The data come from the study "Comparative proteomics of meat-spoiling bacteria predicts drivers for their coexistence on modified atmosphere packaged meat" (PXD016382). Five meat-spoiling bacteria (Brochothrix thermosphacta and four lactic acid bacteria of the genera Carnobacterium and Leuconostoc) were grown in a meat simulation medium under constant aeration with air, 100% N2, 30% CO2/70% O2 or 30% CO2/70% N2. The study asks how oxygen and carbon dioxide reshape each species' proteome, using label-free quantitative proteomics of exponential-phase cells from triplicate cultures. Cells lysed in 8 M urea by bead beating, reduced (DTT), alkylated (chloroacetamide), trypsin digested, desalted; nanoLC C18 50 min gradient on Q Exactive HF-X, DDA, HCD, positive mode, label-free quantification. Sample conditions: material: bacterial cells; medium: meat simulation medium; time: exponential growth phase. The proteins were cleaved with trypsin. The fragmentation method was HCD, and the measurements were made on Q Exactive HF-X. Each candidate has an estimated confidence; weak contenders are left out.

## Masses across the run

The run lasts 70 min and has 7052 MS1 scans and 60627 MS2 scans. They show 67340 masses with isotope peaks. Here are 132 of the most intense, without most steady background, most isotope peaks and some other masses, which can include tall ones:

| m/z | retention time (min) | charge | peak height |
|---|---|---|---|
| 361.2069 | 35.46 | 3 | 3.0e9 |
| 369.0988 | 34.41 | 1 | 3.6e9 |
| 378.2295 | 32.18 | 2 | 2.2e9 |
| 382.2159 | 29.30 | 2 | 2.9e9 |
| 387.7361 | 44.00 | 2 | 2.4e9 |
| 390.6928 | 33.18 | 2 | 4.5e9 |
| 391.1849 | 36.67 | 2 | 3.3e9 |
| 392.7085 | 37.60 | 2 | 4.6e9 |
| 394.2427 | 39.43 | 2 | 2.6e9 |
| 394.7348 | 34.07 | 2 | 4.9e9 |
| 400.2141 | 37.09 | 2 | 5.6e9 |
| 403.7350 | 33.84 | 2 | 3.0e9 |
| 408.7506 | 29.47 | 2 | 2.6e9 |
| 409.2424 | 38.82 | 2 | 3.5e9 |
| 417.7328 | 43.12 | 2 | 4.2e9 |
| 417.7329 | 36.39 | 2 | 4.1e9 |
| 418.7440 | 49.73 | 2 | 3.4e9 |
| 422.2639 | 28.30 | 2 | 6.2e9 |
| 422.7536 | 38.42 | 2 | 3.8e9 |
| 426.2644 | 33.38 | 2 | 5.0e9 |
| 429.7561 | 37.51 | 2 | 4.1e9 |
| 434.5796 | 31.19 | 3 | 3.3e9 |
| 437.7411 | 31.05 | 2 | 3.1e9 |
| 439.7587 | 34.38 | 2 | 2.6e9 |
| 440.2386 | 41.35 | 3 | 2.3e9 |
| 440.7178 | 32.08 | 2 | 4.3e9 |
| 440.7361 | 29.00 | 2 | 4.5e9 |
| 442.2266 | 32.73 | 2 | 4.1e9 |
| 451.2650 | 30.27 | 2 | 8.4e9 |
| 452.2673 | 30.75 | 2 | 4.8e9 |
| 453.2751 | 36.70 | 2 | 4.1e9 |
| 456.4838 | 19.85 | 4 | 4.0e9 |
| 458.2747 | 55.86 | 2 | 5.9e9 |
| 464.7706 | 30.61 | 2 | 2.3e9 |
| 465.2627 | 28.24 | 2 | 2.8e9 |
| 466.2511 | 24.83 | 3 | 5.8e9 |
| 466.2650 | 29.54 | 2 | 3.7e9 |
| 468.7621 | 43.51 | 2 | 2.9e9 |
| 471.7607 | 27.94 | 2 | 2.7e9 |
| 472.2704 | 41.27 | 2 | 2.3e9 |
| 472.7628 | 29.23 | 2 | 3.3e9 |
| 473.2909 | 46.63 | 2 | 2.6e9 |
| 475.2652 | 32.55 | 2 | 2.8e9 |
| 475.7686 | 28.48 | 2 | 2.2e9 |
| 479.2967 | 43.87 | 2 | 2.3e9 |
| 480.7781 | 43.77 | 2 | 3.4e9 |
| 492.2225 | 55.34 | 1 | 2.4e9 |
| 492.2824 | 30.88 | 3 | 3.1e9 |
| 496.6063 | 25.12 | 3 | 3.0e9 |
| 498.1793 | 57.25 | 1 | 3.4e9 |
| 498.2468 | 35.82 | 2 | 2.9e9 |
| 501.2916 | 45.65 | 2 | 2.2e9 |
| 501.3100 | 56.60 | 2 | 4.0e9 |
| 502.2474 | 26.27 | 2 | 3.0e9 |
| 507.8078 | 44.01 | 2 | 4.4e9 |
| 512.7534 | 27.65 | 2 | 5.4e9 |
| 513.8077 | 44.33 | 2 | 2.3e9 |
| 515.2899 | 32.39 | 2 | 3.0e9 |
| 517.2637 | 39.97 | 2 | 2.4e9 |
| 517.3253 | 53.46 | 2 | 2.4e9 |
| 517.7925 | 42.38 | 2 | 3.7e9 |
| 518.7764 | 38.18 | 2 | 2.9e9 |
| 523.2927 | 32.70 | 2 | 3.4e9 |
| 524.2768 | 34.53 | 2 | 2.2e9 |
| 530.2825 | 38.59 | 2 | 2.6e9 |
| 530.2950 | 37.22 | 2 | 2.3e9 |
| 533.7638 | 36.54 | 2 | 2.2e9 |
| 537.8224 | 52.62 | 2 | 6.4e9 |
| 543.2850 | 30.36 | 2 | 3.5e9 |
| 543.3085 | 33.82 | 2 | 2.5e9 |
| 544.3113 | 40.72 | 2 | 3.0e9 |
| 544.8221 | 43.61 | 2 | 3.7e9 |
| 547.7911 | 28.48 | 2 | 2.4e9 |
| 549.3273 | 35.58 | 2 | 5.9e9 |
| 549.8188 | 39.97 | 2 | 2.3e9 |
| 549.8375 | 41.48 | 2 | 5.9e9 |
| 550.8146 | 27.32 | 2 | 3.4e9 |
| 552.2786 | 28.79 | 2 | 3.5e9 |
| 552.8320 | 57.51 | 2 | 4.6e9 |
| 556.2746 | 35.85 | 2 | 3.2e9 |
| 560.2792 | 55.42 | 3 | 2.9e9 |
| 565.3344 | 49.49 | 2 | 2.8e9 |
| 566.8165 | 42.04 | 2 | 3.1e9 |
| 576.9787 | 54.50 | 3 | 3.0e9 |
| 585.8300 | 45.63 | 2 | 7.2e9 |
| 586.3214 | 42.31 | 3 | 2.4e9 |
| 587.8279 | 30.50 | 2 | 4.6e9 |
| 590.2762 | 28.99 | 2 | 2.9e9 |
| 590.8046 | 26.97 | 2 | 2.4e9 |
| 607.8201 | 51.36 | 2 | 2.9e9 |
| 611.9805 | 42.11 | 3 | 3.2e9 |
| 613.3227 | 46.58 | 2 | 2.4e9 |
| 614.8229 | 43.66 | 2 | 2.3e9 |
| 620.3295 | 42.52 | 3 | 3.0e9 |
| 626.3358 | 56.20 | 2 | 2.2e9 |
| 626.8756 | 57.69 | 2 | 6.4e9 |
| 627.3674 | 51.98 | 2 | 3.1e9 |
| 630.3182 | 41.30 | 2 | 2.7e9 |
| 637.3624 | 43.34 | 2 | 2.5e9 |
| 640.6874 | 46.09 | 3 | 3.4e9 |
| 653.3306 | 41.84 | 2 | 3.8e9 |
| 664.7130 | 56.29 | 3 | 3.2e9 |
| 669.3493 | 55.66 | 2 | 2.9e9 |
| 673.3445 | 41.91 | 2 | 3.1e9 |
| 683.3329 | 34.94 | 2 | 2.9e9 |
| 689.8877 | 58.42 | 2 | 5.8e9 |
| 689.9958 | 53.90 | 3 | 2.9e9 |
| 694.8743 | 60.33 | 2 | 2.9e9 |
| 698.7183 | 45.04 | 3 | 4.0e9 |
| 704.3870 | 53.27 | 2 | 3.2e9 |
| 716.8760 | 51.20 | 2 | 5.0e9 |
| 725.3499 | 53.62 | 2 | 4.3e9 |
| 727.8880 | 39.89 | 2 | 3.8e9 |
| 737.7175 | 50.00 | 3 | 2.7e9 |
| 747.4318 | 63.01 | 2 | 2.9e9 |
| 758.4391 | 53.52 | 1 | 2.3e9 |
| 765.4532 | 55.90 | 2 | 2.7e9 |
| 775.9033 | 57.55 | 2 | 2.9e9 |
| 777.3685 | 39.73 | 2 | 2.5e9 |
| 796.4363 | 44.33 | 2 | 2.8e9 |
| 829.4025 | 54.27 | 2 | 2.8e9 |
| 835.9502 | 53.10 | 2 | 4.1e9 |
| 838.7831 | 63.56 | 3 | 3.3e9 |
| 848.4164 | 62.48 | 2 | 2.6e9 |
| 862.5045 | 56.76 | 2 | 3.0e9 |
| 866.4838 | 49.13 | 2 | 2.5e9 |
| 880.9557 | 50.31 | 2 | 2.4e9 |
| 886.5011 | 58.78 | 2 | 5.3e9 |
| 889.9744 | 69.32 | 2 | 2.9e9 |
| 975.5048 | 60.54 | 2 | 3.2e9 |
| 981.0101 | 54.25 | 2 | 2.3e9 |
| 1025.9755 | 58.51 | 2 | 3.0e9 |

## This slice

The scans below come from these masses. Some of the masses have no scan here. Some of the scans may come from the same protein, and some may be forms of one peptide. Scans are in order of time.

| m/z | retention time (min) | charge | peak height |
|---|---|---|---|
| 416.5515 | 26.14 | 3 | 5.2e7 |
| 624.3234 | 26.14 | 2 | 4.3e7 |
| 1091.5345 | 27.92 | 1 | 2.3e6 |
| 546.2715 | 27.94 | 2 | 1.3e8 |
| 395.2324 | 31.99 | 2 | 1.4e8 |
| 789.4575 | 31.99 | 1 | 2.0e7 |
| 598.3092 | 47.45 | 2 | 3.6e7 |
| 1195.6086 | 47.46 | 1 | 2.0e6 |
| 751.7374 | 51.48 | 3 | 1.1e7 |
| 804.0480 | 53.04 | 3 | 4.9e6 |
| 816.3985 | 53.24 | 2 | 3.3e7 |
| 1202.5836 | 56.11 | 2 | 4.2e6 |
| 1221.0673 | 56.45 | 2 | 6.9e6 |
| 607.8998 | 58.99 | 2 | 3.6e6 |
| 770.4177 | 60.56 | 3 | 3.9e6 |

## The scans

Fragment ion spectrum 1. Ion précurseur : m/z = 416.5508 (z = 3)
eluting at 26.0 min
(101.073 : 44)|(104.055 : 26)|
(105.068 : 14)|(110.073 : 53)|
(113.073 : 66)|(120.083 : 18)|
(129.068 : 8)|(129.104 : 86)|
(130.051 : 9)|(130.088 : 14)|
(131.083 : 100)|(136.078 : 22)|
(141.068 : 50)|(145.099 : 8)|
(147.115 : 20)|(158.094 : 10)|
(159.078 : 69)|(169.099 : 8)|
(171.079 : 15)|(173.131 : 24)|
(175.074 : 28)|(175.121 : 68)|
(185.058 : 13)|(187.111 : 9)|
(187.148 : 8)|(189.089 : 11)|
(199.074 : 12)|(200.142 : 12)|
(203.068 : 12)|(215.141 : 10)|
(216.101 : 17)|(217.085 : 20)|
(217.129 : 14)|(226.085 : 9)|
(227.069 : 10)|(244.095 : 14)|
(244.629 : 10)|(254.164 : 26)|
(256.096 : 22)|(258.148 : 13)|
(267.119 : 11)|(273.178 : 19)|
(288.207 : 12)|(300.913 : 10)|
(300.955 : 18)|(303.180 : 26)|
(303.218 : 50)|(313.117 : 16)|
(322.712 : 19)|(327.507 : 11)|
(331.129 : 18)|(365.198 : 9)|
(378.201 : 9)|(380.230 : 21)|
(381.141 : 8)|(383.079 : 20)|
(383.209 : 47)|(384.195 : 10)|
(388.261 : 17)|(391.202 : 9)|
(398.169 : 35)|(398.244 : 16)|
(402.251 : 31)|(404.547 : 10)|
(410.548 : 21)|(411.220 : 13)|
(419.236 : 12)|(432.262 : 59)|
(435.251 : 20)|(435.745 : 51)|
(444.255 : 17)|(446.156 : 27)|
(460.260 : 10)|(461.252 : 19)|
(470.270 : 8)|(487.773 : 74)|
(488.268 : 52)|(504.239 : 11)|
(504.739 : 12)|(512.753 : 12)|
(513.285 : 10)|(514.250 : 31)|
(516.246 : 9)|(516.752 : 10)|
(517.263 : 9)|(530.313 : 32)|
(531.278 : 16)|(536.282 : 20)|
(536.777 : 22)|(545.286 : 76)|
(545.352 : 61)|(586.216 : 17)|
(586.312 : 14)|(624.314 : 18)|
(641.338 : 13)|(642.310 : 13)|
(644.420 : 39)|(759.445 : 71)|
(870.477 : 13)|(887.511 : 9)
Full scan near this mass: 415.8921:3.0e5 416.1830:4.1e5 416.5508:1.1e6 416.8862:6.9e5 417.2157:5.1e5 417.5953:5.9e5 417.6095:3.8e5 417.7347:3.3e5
Sequence: GTDSQDVIEKR
Estimated confidence: 99%
From: Guanylate kinase (gmk, A0AB35FXS9)
Labelled peaks: 101.073 is Q immonium; 131.083 is a(2); 141.068 is b(2)-18; 158.094 is y(1)-17; 159.078 is b(2); 175.121 is y(1); 256.096 is b(3)-18; 273.178 is y(4)^2; 303.218 is y(2); 313.117 is int DSQ-18; 322.712 is y(5)^2; 331.129 is int DSQ; 380.230 is y(6)^2; 410.548 is p-18^3; 432.262 is y(3); 435.251 is y(7)-18^2; 435.745 is y(7)-17^2; 444.255 is y(7)^2; 446.156 is int DSQD; 487.773 is y(8)^2; 536.282 is y(9)-18^2; 536.777 is y(9)-17^2; 545.286 is y(9)^2; 545.352 is y(4); 586.216 is b(6)-18; 644.420 is y(5); 759.445 is y(6); 870.477 is y(7)-17; 887.511 is y(7)

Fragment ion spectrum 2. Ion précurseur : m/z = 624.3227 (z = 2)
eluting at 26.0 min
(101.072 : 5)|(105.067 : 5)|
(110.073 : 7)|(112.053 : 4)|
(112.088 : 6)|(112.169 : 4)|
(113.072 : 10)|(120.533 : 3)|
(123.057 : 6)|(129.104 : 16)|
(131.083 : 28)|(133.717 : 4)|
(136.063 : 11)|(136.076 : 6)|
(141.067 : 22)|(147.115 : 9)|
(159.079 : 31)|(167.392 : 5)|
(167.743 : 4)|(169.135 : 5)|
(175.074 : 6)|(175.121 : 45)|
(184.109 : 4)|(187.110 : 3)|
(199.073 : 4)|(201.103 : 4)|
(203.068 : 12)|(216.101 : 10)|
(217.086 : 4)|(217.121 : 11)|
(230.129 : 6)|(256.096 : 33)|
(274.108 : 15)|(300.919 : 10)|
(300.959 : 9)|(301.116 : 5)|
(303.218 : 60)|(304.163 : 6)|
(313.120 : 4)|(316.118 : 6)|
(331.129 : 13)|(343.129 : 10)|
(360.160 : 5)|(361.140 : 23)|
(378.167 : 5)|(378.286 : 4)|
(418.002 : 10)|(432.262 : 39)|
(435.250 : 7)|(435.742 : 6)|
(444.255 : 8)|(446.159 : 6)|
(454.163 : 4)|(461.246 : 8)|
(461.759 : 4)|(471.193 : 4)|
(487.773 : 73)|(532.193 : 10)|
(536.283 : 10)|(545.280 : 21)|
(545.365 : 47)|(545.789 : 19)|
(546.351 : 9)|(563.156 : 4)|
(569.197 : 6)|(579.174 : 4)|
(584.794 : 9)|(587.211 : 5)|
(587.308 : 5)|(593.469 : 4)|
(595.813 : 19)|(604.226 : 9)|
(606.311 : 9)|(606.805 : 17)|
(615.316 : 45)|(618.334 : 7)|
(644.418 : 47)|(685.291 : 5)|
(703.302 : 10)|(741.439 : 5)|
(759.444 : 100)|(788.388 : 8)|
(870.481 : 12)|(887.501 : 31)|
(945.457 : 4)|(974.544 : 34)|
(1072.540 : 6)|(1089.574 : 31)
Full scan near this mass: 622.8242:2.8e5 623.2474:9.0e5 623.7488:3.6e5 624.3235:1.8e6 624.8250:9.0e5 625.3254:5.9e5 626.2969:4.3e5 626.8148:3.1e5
Same neutral mass as scan 1, in a different charge state and at about the same time. Recurring here: scan 1's y(2), y(3), y(5), y(6), y(7), y(7)^2, y(8)^2 and y(9)^2.
Sequence: GTDSQDVIEKR
Estimated confidence: 99%
From: Guanylate kinase (gmk, A0AB35FXS9)
Labelled peaks: 101.072 is Q immonium; 112.088 is R-17 immonium; 131.083 is a(2); 141.067 is b(2)-18; 159.079 is b(2); 175.074 is int DS-28; 175.121 is y(1); 199.073 is int TD-18; 203.068 is int DS; 216.101 is int SQ; 217.086 is int TD; 256.096 is b(3)-18; 274.108 is b(3); 303.218 is y(2); 313.120 is int DSQ-18; 331.129 is int DSQ; 343.129 is b(4)-18; 361.140 is b(4); 432.262 is y(3); 435.250 is y(7)-18^2; 435.742 is y(7)-17^2; 444.255 is y(7)^2; 446.159 is int DSQD; 471.193 is b(5)-18; 487.773 is y(8)^2; 536.283 is y(9)-18^2; 545.280 is y(9)^2; 587.211 is b(6)-17; 587.308 is y(10)-17^2; 595.813 is y(10)^2; 604.226 is b(6); 615.316 is p-18^2; 644.418 is y(5); 685.291 is b(7)-18; 703.302 is b(7); 741.439 is y(6)-18; 759.444 is y(6); 870.481 is y(7)-17; 887.501 is y(7); 974.544 is y(8); 1072.540 is y(9)-17; 1089.574 is y(9)

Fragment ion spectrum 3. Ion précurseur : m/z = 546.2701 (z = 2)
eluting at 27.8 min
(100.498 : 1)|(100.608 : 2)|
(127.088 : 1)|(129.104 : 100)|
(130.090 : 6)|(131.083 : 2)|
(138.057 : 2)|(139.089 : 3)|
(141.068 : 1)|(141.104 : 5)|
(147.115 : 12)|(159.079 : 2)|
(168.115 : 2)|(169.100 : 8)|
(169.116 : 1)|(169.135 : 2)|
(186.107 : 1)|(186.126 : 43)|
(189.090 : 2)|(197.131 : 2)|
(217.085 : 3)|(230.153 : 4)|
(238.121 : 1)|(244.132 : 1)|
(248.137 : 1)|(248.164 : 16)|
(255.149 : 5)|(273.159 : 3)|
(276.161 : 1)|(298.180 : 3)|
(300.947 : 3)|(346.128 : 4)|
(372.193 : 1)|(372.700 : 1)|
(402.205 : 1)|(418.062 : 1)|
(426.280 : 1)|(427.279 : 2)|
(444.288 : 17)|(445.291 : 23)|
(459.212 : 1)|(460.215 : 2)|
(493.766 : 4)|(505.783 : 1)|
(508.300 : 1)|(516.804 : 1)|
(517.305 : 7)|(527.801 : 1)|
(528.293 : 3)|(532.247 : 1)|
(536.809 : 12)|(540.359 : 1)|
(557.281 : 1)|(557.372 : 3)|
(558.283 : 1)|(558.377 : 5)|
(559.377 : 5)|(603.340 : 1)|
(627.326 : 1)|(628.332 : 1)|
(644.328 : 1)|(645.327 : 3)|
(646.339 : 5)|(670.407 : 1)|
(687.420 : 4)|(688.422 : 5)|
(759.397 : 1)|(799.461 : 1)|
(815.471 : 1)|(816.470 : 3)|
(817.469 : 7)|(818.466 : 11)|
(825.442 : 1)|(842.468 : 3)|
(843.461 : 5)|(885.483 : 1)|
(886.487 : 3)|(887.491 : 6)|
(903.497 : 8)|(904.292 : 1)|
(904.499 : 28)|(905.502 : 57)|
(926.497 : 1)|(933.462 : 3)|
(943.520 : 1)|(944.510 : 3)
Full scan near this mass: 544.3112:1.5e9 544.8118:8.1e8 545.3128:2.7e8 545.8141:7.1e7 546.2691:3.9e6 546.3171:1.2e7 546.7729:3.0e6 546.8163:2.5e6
Against scan 1, the neutral mass is about 156.10 Da lighter. The peaks in common include scan 1's b(2). Shifted by that mass: that scan's y(2) to 147.115 (y(1) here), y(3) to 276.161 (y(2) here), y(6) to 603.340 (y(5) here).
Sequence: GTDSQDVIEK
Estimated confidence: 90%
From: Guanylate kinase (gmk, A0AB35FXS9)
Labelled peaks: 129.104 is y(1)-18; 130.090 is y(1)-17; 131.083 is a(2); 141.068 is b(2)-18; 147.115 is y(1); 159.079 is b(2); 276.161 is y(2); 603.340 is y(5); 933.462 is y(8)

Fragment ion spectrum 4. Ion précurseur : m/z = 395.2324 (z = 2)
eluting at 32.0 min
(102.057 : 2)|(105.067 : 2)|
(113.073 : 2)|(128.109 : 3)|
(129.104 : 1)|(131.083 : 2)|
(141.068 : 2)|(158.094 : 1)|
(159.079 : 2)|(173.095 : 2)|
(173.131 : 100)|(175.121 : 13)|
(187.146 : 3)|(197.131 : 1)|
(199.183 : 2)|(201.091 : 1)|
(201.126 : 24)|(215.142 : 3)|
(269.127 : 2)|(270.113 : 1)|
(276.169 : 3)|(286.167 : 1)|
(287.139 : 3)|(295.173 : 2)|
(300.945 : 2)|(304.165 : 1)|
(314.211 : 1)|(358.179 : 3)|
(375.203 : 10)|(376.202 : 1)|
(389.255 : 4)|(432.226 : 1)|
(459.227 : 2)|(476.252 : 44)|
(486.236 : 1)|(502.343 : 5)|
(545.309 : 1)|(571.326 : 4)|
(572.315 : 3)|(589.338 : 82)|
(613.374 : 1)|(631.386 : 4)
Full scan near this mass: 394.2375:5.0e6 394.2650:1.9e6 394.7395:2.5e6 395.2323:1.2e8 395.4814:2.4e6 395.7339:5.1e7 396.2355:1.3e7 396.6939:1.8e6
Sequence: SIITAER
Estimated confidence: 99%
From: Guanylate kinase (gmk, A0AB35FXS9)
Labelled peaks: 102.057 is E immonium; 158.094 is y(1)-17; 173.095 is int TA; 173.131 is a(2); 175.121 is y(1); 187.146 is int IT-28; 197.131 is int IT-18; 201.091 is int AE; 201.126 is b(2); 215.142 is int IT; 286.167 is y(5)-18^2; 287.139 is y(2)-17; 295.173 is y(5)^2; 304.165 is y(2); 314.211 is b(3); 358.179 is y(3)-17; 375.203 is y(3); 459.227 is y(4)-17; 476.252 is y(4); 571.326 is y(5)-18; 572.315 is y(5)-17; 589.338 is y(5)

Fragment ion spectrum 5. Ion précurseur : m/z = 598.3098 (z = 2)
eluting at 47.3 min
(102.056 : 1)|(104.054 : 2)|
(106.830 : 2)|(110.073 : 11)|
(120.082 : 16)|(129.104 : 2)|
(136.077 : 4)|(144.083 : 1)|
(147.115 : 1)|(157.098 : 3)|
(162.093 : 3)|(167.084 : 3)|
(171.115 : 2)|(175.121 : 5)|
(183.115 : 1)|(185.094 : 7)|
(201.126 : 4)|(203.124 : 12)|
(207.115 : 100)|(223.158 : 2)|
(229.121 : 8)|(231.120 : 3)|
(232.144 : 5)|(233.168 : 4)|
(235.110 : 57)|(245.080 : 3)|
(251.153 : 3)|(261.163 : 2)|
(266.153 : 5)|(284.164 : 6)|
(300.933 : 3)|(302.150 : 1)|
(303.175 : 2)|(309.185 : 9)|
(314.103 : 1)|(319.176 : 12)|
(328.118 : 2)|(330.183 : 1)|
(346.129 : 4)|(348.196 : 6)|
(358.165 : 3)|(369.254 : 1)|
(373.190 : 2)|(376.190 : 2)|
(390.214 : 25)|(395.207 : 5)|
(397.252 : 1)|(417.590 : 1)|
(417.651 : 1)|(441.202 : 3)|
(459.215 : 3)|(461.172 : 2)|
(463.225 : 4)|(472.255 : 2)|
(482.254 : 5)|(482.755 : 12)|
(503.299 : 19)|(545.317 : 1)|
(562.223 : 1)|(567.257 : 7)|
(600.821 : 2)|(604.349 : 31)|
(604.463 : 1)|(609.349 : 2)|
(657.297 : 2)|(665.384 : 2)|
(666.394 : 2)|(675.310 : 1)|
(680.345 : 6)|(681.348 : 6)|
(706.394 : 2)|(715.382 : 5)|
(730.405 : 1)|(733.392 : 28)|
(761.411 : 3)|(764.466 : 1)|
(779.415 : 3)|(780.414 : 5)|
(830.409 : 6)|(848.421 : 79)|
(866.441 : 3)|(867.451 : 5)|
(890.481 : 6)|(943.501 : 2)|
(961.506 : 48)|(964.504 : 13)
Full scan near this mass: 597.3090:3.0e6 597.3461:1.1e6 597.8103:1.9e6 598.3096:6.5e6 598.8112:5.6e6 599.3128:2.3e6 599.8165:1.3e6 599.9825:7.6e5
Sequence: SFIDETLASGR
Estimated confidence: 99%
From: Guanylate kinase (gmk, A0AB35FXS9)
Labelled peaks: 102.056 is E immonium; 120.082 is F immonium; 175.121 is y(1); 201.126 is int ID-28; 207.115 is a(2); 229.121 is int ID; 232.144 is y(2); 233.168 is int FI-28; 235.110 is b(2); 245.080 is int DE; 261.163 is int FI; 302.150 is y(3)-17; 319.176 is y(3); 328.118 is int DET-18; 330.183 is b(3)-18; 346.129 is int DET; 348.196 is b(3); 358.165 is int IDE; 373.190 is y(4)-17; 376.190 is int FID; 390.214 is y(4); 459.215 is int IDET; 463.225 is b(4); 472.255 is y(9)-18^2; 503.299 is y(5); 604.349 is y(6); 675.310 is b(6)-18; 715.382 is y(7)-18; 733.392 is y(7); 830.409 is y(8)-18; 848.421 is y(8); 943.501 is y(9)-18; 961.506 is y(9)
Probably mixed in: MVPSVLGDYGR (2+), giving 231.120 is b(2); 395.207 is y(3); 567.257 is y(5); 680.345 is y(6); 779.415 is y(7)

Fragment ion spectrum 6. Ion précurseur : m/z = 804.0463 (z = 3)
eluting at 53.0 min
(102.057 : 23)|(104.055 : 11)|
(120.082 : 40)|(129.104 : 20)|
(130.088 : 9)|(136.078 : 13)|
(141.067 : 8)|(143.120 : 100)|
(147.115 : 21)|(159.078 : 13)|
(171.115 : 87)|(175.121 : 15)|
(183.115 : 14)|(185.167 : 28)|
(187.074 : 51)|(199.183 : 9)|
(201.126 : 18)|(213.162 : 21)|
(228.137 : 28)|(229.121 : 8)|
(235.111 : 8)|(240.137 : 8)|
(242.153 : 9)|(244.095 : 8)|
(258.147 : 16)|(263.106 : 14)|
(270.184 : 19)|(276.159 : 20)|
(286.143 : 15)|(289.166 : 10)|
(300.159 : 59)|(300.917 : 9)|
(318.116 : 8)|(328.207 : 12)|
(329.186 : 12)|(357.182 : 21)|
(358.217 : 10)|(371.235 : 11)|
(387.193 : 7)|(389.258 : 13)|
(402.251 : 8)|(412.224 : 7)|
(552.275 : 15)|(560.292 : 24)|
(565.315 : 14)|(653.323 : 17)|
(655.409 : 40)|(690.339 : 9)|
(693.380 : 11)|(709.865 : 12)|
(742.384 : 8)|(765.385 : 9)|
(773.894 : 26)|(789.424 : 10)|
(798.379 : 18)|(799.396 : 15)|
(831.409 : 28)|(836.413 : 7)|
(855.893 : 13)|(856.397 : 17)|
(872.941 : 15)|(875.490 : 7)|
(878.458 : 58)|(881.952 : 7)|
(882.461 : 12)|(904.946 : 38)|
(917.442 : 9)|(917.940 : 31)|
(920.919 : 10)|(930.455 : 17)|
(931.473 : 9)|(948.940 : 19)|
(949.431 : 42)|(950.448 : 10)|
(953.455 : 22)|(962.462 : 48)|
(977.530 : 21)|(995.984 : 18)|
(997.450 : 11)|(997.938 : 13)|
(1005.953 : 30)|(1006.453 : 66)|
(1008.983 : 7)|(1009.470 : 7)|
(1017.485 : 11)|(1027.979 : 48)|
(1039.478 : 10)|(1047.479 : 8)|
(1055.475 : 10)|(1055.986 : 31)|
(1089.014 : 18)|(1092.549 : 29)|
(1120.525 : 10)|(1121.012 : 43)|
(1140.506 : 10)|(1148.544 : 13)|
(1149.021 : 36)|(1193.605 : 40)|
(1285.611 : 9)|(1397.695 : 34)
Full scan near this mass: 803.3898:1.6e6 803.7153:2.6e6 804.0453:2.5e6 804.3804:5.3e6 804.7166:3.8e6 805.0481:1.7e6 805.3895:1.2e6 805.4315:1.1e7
Sequence: IGEVNGEDYFFVSREDFEEK selected as M+1
Estimated confidence: 65%
Other candidates: IGEVN[Deamidated]GEDYFFVSREDFEEK 35%
A deamidated peptide is hard to tell from a heavier isotope of the unmodified one.
From: Guanylate kinase (gmk, A0AB35FXS9)
Labelled peaks for the first candidate: 102.057 is E immonium; 120.082 is F immonium; 129.104 is y(1)-18; 130.088 is y(1)-17; 136.078 is Y immonium; 143.120 is a(2); 147.115 is y(1); 171.115 is b(2); 258.147 is y(2)-18; 276.159 is y(2); 286.143 is int GEV; 300.159 is b(3); 387.193 is y(3)-18; 552.275 is y(4); 798.379 is y(12)^2; 855.893 is y(13)^2; 856.397 is y(13)^2 iso1; 920.919 is b(16)-17^2; 948.940 is y(15)^2; 997.450 is y(16)-17^2; 1005.953 is y(16)^2; 1006.453 is y(16)^2 iso1; 1039.478 is y(8); 1055.475 is y(17)^2; 1055.986 is y(17)^2 iso1; 1120.525 is y(9)-18; 1285.611 is y(10)

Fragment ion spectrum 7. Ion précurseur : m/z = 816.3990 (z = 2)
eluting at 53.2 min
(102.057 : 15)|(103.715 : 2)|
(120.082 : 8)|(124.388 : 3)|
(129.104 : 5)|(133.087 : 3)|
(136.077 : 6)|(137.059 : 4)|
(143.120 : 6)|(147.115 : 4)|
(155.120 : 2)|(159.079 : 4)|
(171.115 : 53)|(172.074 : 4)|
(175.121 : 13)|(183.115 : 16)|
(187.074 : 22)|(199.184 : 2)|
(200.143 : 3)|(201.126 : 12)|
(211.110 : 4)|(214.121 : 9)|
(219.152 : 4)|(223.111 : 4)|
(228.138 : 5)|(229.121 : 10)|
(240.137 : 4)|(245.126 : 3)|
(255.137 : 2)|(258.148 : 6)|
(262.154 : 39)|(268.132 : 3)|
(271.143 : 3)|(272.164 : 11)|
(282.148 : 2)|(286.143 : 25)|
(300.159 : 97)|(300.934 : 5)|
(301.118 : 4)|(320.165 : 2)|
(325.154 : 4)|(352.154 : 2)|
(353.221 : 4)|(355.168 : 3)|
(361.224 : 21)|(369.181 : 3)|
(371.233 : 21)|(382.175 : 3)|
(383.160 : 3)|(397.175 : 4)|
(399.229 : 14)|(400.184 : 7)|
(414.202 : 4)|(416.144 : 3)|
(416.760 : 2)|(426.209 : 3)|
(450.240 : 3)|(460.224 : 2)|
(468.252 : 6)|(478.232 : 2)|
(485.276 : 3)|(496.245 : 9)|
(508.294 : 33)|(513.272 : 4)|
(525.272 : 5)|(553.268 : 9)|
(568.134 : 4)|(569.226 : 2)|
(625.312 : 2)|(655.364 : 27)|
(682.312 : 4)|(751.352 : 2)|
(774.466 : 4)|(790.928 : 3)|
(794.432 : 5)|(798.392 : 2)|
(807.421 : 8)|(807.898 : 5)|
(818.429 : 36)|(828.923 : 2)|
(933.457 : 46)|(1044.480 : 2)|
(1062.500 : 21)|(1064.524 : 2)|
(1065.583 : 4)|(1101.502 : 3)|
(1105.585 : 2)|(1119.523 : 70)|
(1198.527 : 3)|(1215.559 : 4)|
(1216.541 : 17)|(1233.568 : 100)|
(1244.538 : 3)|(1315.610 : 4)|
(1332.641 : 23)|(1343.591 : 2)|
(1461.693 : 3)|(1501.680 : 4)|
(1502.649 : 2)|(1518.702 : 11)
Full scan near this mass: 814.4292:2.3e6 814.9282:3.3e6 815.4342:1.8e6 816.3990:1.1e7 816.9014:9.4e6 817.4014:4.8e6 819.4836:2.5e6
Sequence: IGEVNGEDYFFVSR
Estimated confidence: 99%
From: Guanylate kinase (gmk, A0AB35FXS9)
Labelled peaks: 102.057 is E immonium; 120.082 is F immonium; 136.077 is Y immonium; 143.120 is a(2); 159.079 is int GE-28; 171.115 is b(2); 172.074 is int NG; 175.121 is y(1); 187.074 is int GE; 201.126 is int EV-28; 211.110 is int EV-18; 214.121 is int VN; 229.121 is int EV; 245.126 is y(2)-17; 262.154 is y(2); 268.132 is int GEV-18; 271.143 is int VNG; 272.164 is a(3); 282.148 is b(3)-18; 286.143 is int GEV; 300.159 is b(3); 301.118 is int NGE; 361.224 is y(3); 371.233 is a(4); 399.229 is b(4); 416.144 is int NGED; 485.276 is a(5); 496.245 is b(5)-17; 508.294 is y(4); 513.272 is b(5); 553.268 is b(6)-17; 655.364 is y(5); 682.312 is b(7)-17; 818.429 is y(6); 933.457 is y(7); 1062.500 is y(8); 1119.523 is y(9); 1215.559 is y(10)-18; 1216.541 is y(10)-17; 1233.568 is y(10); 1315.610 is y(11)-17; 1332.641 is y(11); 1461.693 is y(12); 1501.680 is y(13)-17; 1518.702 is y(13)

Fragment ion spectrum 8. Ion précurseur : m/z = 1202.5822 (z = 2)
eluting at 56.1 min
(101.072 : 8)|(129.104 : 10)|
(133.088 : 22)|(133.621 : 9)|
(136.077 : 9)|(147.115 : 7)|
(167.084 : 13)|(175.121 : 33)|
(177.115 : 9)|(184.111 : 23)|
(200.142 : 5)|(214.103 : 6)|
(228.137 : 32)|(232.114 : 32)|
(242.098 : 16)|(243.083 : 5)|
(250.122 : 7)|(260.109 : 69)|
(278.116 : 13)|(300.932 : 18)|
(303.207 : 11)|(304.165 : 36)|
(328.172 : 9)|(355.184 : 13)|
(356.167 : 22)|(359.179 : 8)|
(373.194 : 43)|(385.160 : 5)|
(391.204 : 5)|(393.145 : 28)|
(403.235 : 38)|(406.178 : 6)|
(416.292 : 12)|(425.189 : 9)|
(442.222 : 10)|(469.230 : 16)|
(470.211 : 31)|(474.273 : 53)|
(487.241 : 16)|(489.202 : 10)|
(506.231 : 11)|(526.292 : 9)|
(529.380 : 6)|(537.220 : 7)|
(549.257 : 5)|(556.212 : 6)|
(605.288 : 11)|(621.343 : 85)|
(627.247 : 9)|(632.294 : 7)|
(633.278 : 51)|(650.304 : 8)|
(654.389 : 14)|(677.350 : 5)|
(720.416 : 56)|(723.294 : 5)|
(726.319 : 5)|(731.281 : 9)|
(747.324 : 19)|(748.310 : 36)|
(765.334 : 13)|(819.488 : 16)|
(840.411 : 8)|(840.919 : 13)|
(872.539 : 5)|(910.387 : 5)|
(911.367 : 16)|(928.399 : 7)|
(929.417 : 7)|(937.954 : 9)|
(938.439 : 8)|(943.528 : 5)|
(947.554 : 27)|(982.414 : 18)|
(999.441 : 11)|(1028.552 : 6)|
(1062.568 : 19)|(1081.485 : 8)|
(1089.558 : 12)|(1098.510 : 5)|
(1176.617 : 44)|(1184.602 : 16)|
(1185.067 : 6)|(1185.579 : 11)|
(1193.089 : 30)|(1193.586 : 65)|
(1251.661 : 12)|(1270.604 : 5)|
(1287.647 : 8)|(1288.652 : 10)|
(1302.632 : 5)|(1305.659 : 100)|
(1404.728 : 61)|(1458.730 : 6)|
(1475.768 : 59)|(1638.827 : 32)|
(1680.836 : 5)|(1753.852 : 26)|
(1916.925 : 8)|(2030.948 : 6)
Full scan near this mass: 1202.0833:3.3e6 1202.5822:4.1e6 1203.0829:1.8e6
Sequence: QMINYDYAVENDQVVFAVER selected as M+1
Estimated confidence: 99%
From: Guanylate kinase (gmk, A0AB35FXS9)
Labelled peaks: 101.072 is a(1); 136.077 is Y immonium; 175.121 is y(1); 200.142 is int IN-28; 228.137 is int IN; 232.114 is a(2); 242.098 is b(2)-18; 243.083 is b(2)-17; 250.122 is int NY-28; 260.109 is b(2); 278.116 is int NY; 304.165 is y(2); 355.184 is b(3)-18; 356.167 is b(3)-17; 359.179 is int MIN; 373.194 is b(3); 391.204 is int INY; 393.145 is int NYD; 403.235 is y(3); 469.230 is b(4)-18; 470.211 is b(4)-17; 474.273 is y(4); 487.241 is b(4); 506.231 is int INYD; 556.212 is int NYDY; 621.343 is y(5); 632.294 is b(5)-18; 633.278 is b(5)-17; 650.304 is b(5); 720.416 is y(6); 747.324 is b(6)-18; 748.310 is b(6)-17; 765.334 is b(6); 819.488 is y(7); 910.387 is b(7)-18; 911.367 is b(7)-17; 928.399 is b(7); 982.414 is b(8)-17; 999.441 is b(8); 1062.568 is y(9); 1081.485 is b(9)-17; 1098.510 is b(9); 1176.617 is y(10); 1287.647 is y(11)-18; 1288.652 is y(11)-18 iso1; 1305.659 is y(11); 1404.728 is y(12); 1458.730 is y(13)-17; 1475.768 is y(13); 1638.827 is y(14); 1753.852 is y(15); 1916.925 is y(16)

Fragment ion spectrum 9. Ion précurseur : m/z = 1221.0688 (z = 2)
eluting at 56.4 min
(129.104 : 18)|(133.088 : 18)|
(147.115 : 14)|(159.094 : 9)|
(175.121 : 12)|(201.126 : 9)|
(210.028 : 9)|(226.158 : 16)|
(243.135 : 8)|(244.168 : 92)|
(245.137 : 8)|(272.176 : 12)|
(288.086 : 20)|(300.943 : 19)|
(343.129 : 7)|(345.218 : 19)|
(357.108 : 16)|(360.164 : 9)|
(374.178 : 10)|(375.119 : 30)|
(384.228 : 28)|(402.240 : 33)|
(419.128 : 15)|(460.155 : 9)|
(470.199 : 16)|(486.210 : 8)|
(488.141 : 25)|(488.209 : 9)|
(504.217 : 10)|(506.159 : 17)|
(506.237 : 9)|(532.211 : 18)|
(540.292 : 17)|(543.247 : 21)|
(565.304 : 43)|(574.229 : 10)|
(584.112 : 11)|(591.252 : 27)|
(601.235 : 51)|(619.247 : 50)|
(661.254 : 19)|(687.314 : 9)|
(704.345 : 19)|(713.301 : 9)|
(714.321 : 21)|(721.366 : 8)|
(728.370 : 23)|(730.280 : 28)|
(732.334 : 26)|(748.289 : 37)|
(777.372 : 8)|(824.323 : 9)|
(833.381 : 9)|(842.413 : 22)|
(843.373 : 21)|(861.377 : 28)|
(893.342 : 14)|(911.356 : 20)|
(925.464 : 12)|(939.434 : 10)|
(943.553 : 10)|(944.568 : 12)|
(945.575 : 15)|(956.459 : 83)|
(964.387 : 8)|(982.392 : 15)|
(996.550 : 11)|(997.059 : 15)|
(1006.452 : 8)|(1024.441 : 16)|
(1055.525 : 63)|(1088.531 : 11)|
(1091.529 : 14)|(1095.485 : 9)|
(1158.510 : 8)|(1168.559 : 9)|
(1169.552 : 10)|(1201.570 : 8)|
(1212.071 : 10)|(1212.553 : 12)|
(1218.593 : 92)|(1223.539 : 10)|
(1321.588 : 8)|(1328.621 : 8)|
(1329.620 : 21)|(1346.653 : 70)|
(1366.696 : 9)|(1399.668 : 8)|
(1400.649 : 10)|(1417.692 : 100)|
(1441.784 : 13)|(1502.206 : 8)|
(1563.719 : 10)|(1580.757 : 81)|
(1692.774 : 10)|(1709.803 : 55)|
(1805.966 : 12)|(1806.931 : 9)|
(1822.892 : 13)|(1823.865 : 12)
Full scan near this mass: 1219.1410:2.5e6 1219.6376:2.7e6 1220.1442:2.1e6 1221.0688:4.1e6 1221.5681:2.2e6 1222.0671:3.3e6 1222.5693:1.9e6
Sequence: ISN[Deamidated]GDMLEYAQYVNNYYGTPK
Estimated confidence: 95%
From: Guanylate kinase (gmk, A0AB35FXS9)
Labelled peaks: 129.104 is y(1)-18; 147.115 is y(1); 201.126 is b(2); 226.158 is y(2)-18; 243.135 is int LE; 244.168 is y(2); 245.137 is int ML; 288.086 is int N[Deamidated]GD; 345.218 is y(3); 360.164 is int DML; 374.178 is int MLE; 375.119 is int SN[Deamidated]GD; 384.228 is y(4)-18; 402.240 is y(4); 419.128 is int N[Deamidated]GDM; 488.209 is b(5); 565.304 is y(5); 591.252 is a(6); 601.235 is b(6)-18; 619.247 is b(6); 714.321 is b(7)-18; 728.370 is y(6); 732.334 is b(7); 833.381 is a(8); 842.413 is y(7); 843.373 is b(8)-18; 861.377 is b(8); 939.434 is y(8)-17; 956.459 is y(8); 1024.441 is b(9); 1055.525 is y(9); 1095.485 is b(10); 1201.570 is y(10)-17; 1212.071 is p-18^2; 1212.553 is p-17^2; 1218.593 is y(10); 1223.539 is b(11); 1329.620 is y(11)-17; 1346.653 is y(11); 1417.692 is y(12); 1563.719 is y(13)-17; 1580.757 is y(13); 1692.774 is y(14)-17; 1709.803 is y(14); 1822.892 is y(15)

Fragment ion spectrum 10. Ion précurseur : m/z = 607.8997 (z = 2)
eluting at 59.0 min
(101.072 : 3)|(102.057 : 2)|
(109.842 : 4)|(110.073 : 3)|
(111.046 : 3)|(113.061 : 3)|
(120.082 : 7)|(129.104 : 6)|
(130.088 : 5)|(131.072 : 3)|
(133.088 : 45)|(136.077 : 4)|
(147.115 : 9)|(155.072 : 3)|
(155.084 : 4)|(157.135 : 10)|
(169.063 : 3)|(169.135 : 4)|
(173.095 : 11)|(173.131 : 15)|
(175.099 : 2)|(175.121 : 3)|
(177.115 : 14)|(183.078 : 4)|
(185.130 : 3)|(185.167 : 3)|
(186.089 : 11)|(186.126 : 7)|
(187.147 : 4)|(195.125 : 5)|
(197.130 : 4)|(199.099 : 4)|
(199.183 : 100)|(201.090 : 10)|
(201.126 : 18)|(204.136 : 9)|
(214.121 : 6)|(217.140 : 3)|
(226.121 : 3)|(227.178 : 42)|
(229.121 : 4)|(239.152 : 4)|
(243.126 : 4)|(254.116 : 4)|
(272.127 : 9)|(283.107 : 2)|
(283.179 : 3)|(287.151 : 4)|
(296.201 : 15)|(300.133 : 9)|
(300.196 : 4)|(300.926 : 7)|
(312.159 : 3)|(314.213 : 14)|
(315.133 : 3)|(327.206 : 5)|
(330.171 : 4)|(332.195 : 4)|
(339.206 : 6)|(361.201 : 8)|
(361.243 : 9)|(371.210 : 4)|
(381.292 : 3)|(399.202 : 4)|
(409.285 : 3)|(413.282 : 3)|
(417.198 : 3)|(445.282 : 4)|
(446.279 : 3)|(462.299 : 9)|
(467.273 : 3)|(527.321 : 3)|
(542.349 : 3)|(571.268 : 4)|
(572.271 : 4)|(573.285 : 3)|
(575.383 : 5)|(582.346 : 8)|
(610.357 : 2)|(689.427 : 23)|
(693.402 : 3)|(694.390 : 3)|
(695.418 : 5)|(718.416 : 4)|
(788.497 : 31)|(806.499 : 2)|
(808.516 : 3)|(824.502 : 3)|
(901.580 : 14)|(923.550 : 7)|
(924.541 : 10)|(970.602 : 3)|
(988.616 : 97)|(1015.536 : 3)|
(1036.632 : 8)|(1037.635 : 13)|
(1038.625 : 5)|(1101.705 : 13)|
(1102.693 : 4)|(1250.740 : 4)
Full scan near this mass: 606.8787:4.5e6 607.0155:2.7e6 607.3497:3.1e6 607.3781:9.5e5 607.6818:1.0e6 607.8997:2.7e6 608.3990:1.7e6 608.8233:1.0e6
Sequence: ILSLVNLTTIK
Estimated confidence: 99%
From: ATP-binding cassette domain-containing protein (KII88_08300, A0AB35G153)
Labelled peaks: 129.104 is y(1)-18; 130.088 is y(1)-17; 147.115 is y(1); 173.131 is int LS-28; 186.126 is int VN-28; 199.183 is a(2); 201.126 is int LS; 214.121 is int VN; 227.178 is b(2); 296.201 is b(3)-18; 300.196 is int SLV; 314.213 is b(3); 327.206 is int LVN; 409.285 is b(4)-18; 413.282 is int LSLV; 462.299 is y(4); 542.349 is y(10)-18^2; 575.383 is y(5); 689.427 is y(6); 788.497 is y(7); 901.580 is y(8); 970.602 is y(9)-18; 988.616 is y(9); 1101.705 is y(10)
Probably mixed in: EAAIGQNVIDLLHLQGK (3+), giving 201.090 is b(2); 204.136 is y(2); 272.127 is b(3); 332.195 is y(3); 445.282 is y(4); 582.346 is y(5); 808.516 is y(7); 1036.632 is y(9)

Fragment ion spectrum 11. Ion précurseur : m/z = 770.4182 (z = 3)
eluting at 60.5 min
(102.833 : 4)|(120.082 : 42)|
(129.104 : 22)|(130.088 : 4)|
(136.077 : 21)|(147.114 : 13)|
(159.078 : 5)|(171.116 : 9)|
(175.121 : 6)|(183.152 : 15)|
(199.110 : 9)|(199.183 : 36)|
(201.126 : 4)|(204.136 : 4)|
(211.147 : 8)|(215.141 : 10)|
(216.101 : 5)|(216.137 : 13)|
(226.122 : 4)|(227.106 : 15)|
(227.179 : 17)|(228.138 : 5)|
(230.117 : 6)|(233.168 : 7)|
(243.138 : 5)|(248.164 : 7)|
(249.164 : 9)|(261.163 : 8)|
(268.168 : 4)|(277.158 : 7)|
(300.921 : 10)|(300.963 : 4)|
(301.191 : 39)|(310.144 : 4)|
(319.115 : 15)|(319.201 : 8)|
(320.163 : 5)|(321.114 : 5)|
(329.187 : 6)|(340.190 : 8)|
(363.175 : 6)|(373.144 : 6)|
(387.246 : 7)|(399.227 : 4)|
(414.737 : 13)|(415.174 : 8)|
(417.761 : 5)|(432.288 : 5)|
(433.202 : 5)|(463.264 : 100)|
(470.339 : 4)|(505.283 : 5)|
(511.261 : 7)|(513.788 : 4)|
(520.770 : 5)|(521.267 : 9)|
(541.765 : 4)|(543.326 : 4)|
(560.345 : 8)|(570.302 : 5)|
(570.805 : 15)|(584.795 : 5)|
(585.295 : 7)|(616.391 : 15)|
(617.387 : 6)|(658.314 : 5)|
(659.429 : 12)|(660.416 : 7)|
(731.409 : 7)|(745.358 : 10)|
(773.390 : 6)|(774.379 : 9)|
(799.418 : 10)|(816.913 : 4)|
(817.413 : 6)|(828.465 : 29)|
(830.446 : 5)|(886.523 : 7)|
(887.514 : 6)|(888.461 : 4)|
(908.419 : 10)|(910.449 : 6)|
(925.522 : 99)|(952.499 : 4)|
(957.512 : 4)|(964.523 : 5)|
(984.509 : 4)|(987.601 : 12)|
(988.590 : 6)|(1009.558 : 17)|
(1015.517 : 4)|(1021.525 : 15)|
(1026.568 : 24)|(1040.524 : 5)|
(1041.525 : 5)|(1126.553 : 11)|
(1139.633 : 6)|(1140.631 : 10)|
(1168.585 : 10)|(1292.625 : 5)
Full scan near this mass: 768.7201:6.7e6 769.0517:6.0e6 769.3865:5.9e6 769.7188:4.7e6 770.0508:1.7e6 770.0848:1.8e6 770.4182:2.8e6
Sequence: SKM[Oxidation]PEGVYIFLTPPDLTNLR selected as M+2
Estimated confidence: 98%
From: Guanylate kinase (gmk, A0AB35FXS9)
Labelled peaks: 120.082 is F immonium; 136.077 is Y immonium; 175.121 is y(1); 199.110 is b(2)-17; 216.137 is b(2); 310.144 is int PPD; 320.163 is int GVY; 329.187 is int LTN; 363.175 is b(3); 414.737 is y(7)^2; 463.264 is y(8)^2; 511.261 is b(9)^2; 513.788 is y(9)^2; 584.795 is b(10)^2; 585.295 is b(10)^2 iso1; 616.391 is y(5); 731.409 is y(6); 745.358 is b(7); 828.465 is y(7); 908.419 is b(8); 925.522 is y(8); 957.512 is b(9)-64; 964.523 is y(17)-17^2; 1026.568 is y(9); 1168.585 is b(10)

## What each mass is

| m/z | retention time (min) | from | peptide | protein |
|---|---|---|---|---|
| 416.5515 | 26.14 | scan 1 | GTDSQDVIEKR | gmk |
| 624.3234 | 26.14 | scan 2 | GTDSQDVIEKR | gmk |
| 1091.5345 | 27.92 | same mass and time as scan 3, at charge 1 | GTDSQDVIEK | gmk |
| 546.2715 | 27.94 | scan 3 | GTDSQDVIEK | gmk |
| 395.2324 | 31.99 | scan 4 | SIITAER | gmk |
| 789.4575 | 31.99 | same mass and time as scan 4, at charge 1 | SIITAER | gmk |
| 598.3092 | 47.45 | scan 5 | SFIDETLASGR | gmk |
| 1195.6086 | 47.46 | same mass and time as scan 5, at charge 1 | SFIDETLASGR | gmk |
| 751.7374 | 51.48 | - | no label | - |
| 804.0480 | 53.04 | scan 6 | IGEVNGEDYFFVSREDFEEK selected as M+1 (uncertain) | gmk |
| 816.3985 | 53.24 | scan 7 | IGEVNGEDYFFVSR | gmk |
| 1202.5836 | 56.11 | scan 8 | QMINYDYAVENDQVVFAVER selected as M+1 | gmk |
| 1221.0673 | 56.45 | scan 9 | ISN[Deamidated]GDMLEYAQYVNNYYGTPK | gmk |
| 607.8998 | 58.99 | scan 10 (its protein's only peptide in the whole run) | ILSLVNLTTIK | ATP-binding cassette domain-containing protein (A0AB35G153) (rests on one peptide) |
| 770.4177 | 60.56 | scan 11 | SKM[Oxidation]PEGVYIFLTPPDLTNLR selected as M+2 | gmk |

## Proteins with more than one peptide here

- Scans 1, 2, 3, 4, 5, 6, 7, 8, 9 and 11: 9 peptides of Guanylate kinase (gmk, A0AB35FXS9). These scans cover residues 46-97, 113-132, 139-149, 159-178 and 181-187 of its 198 residues.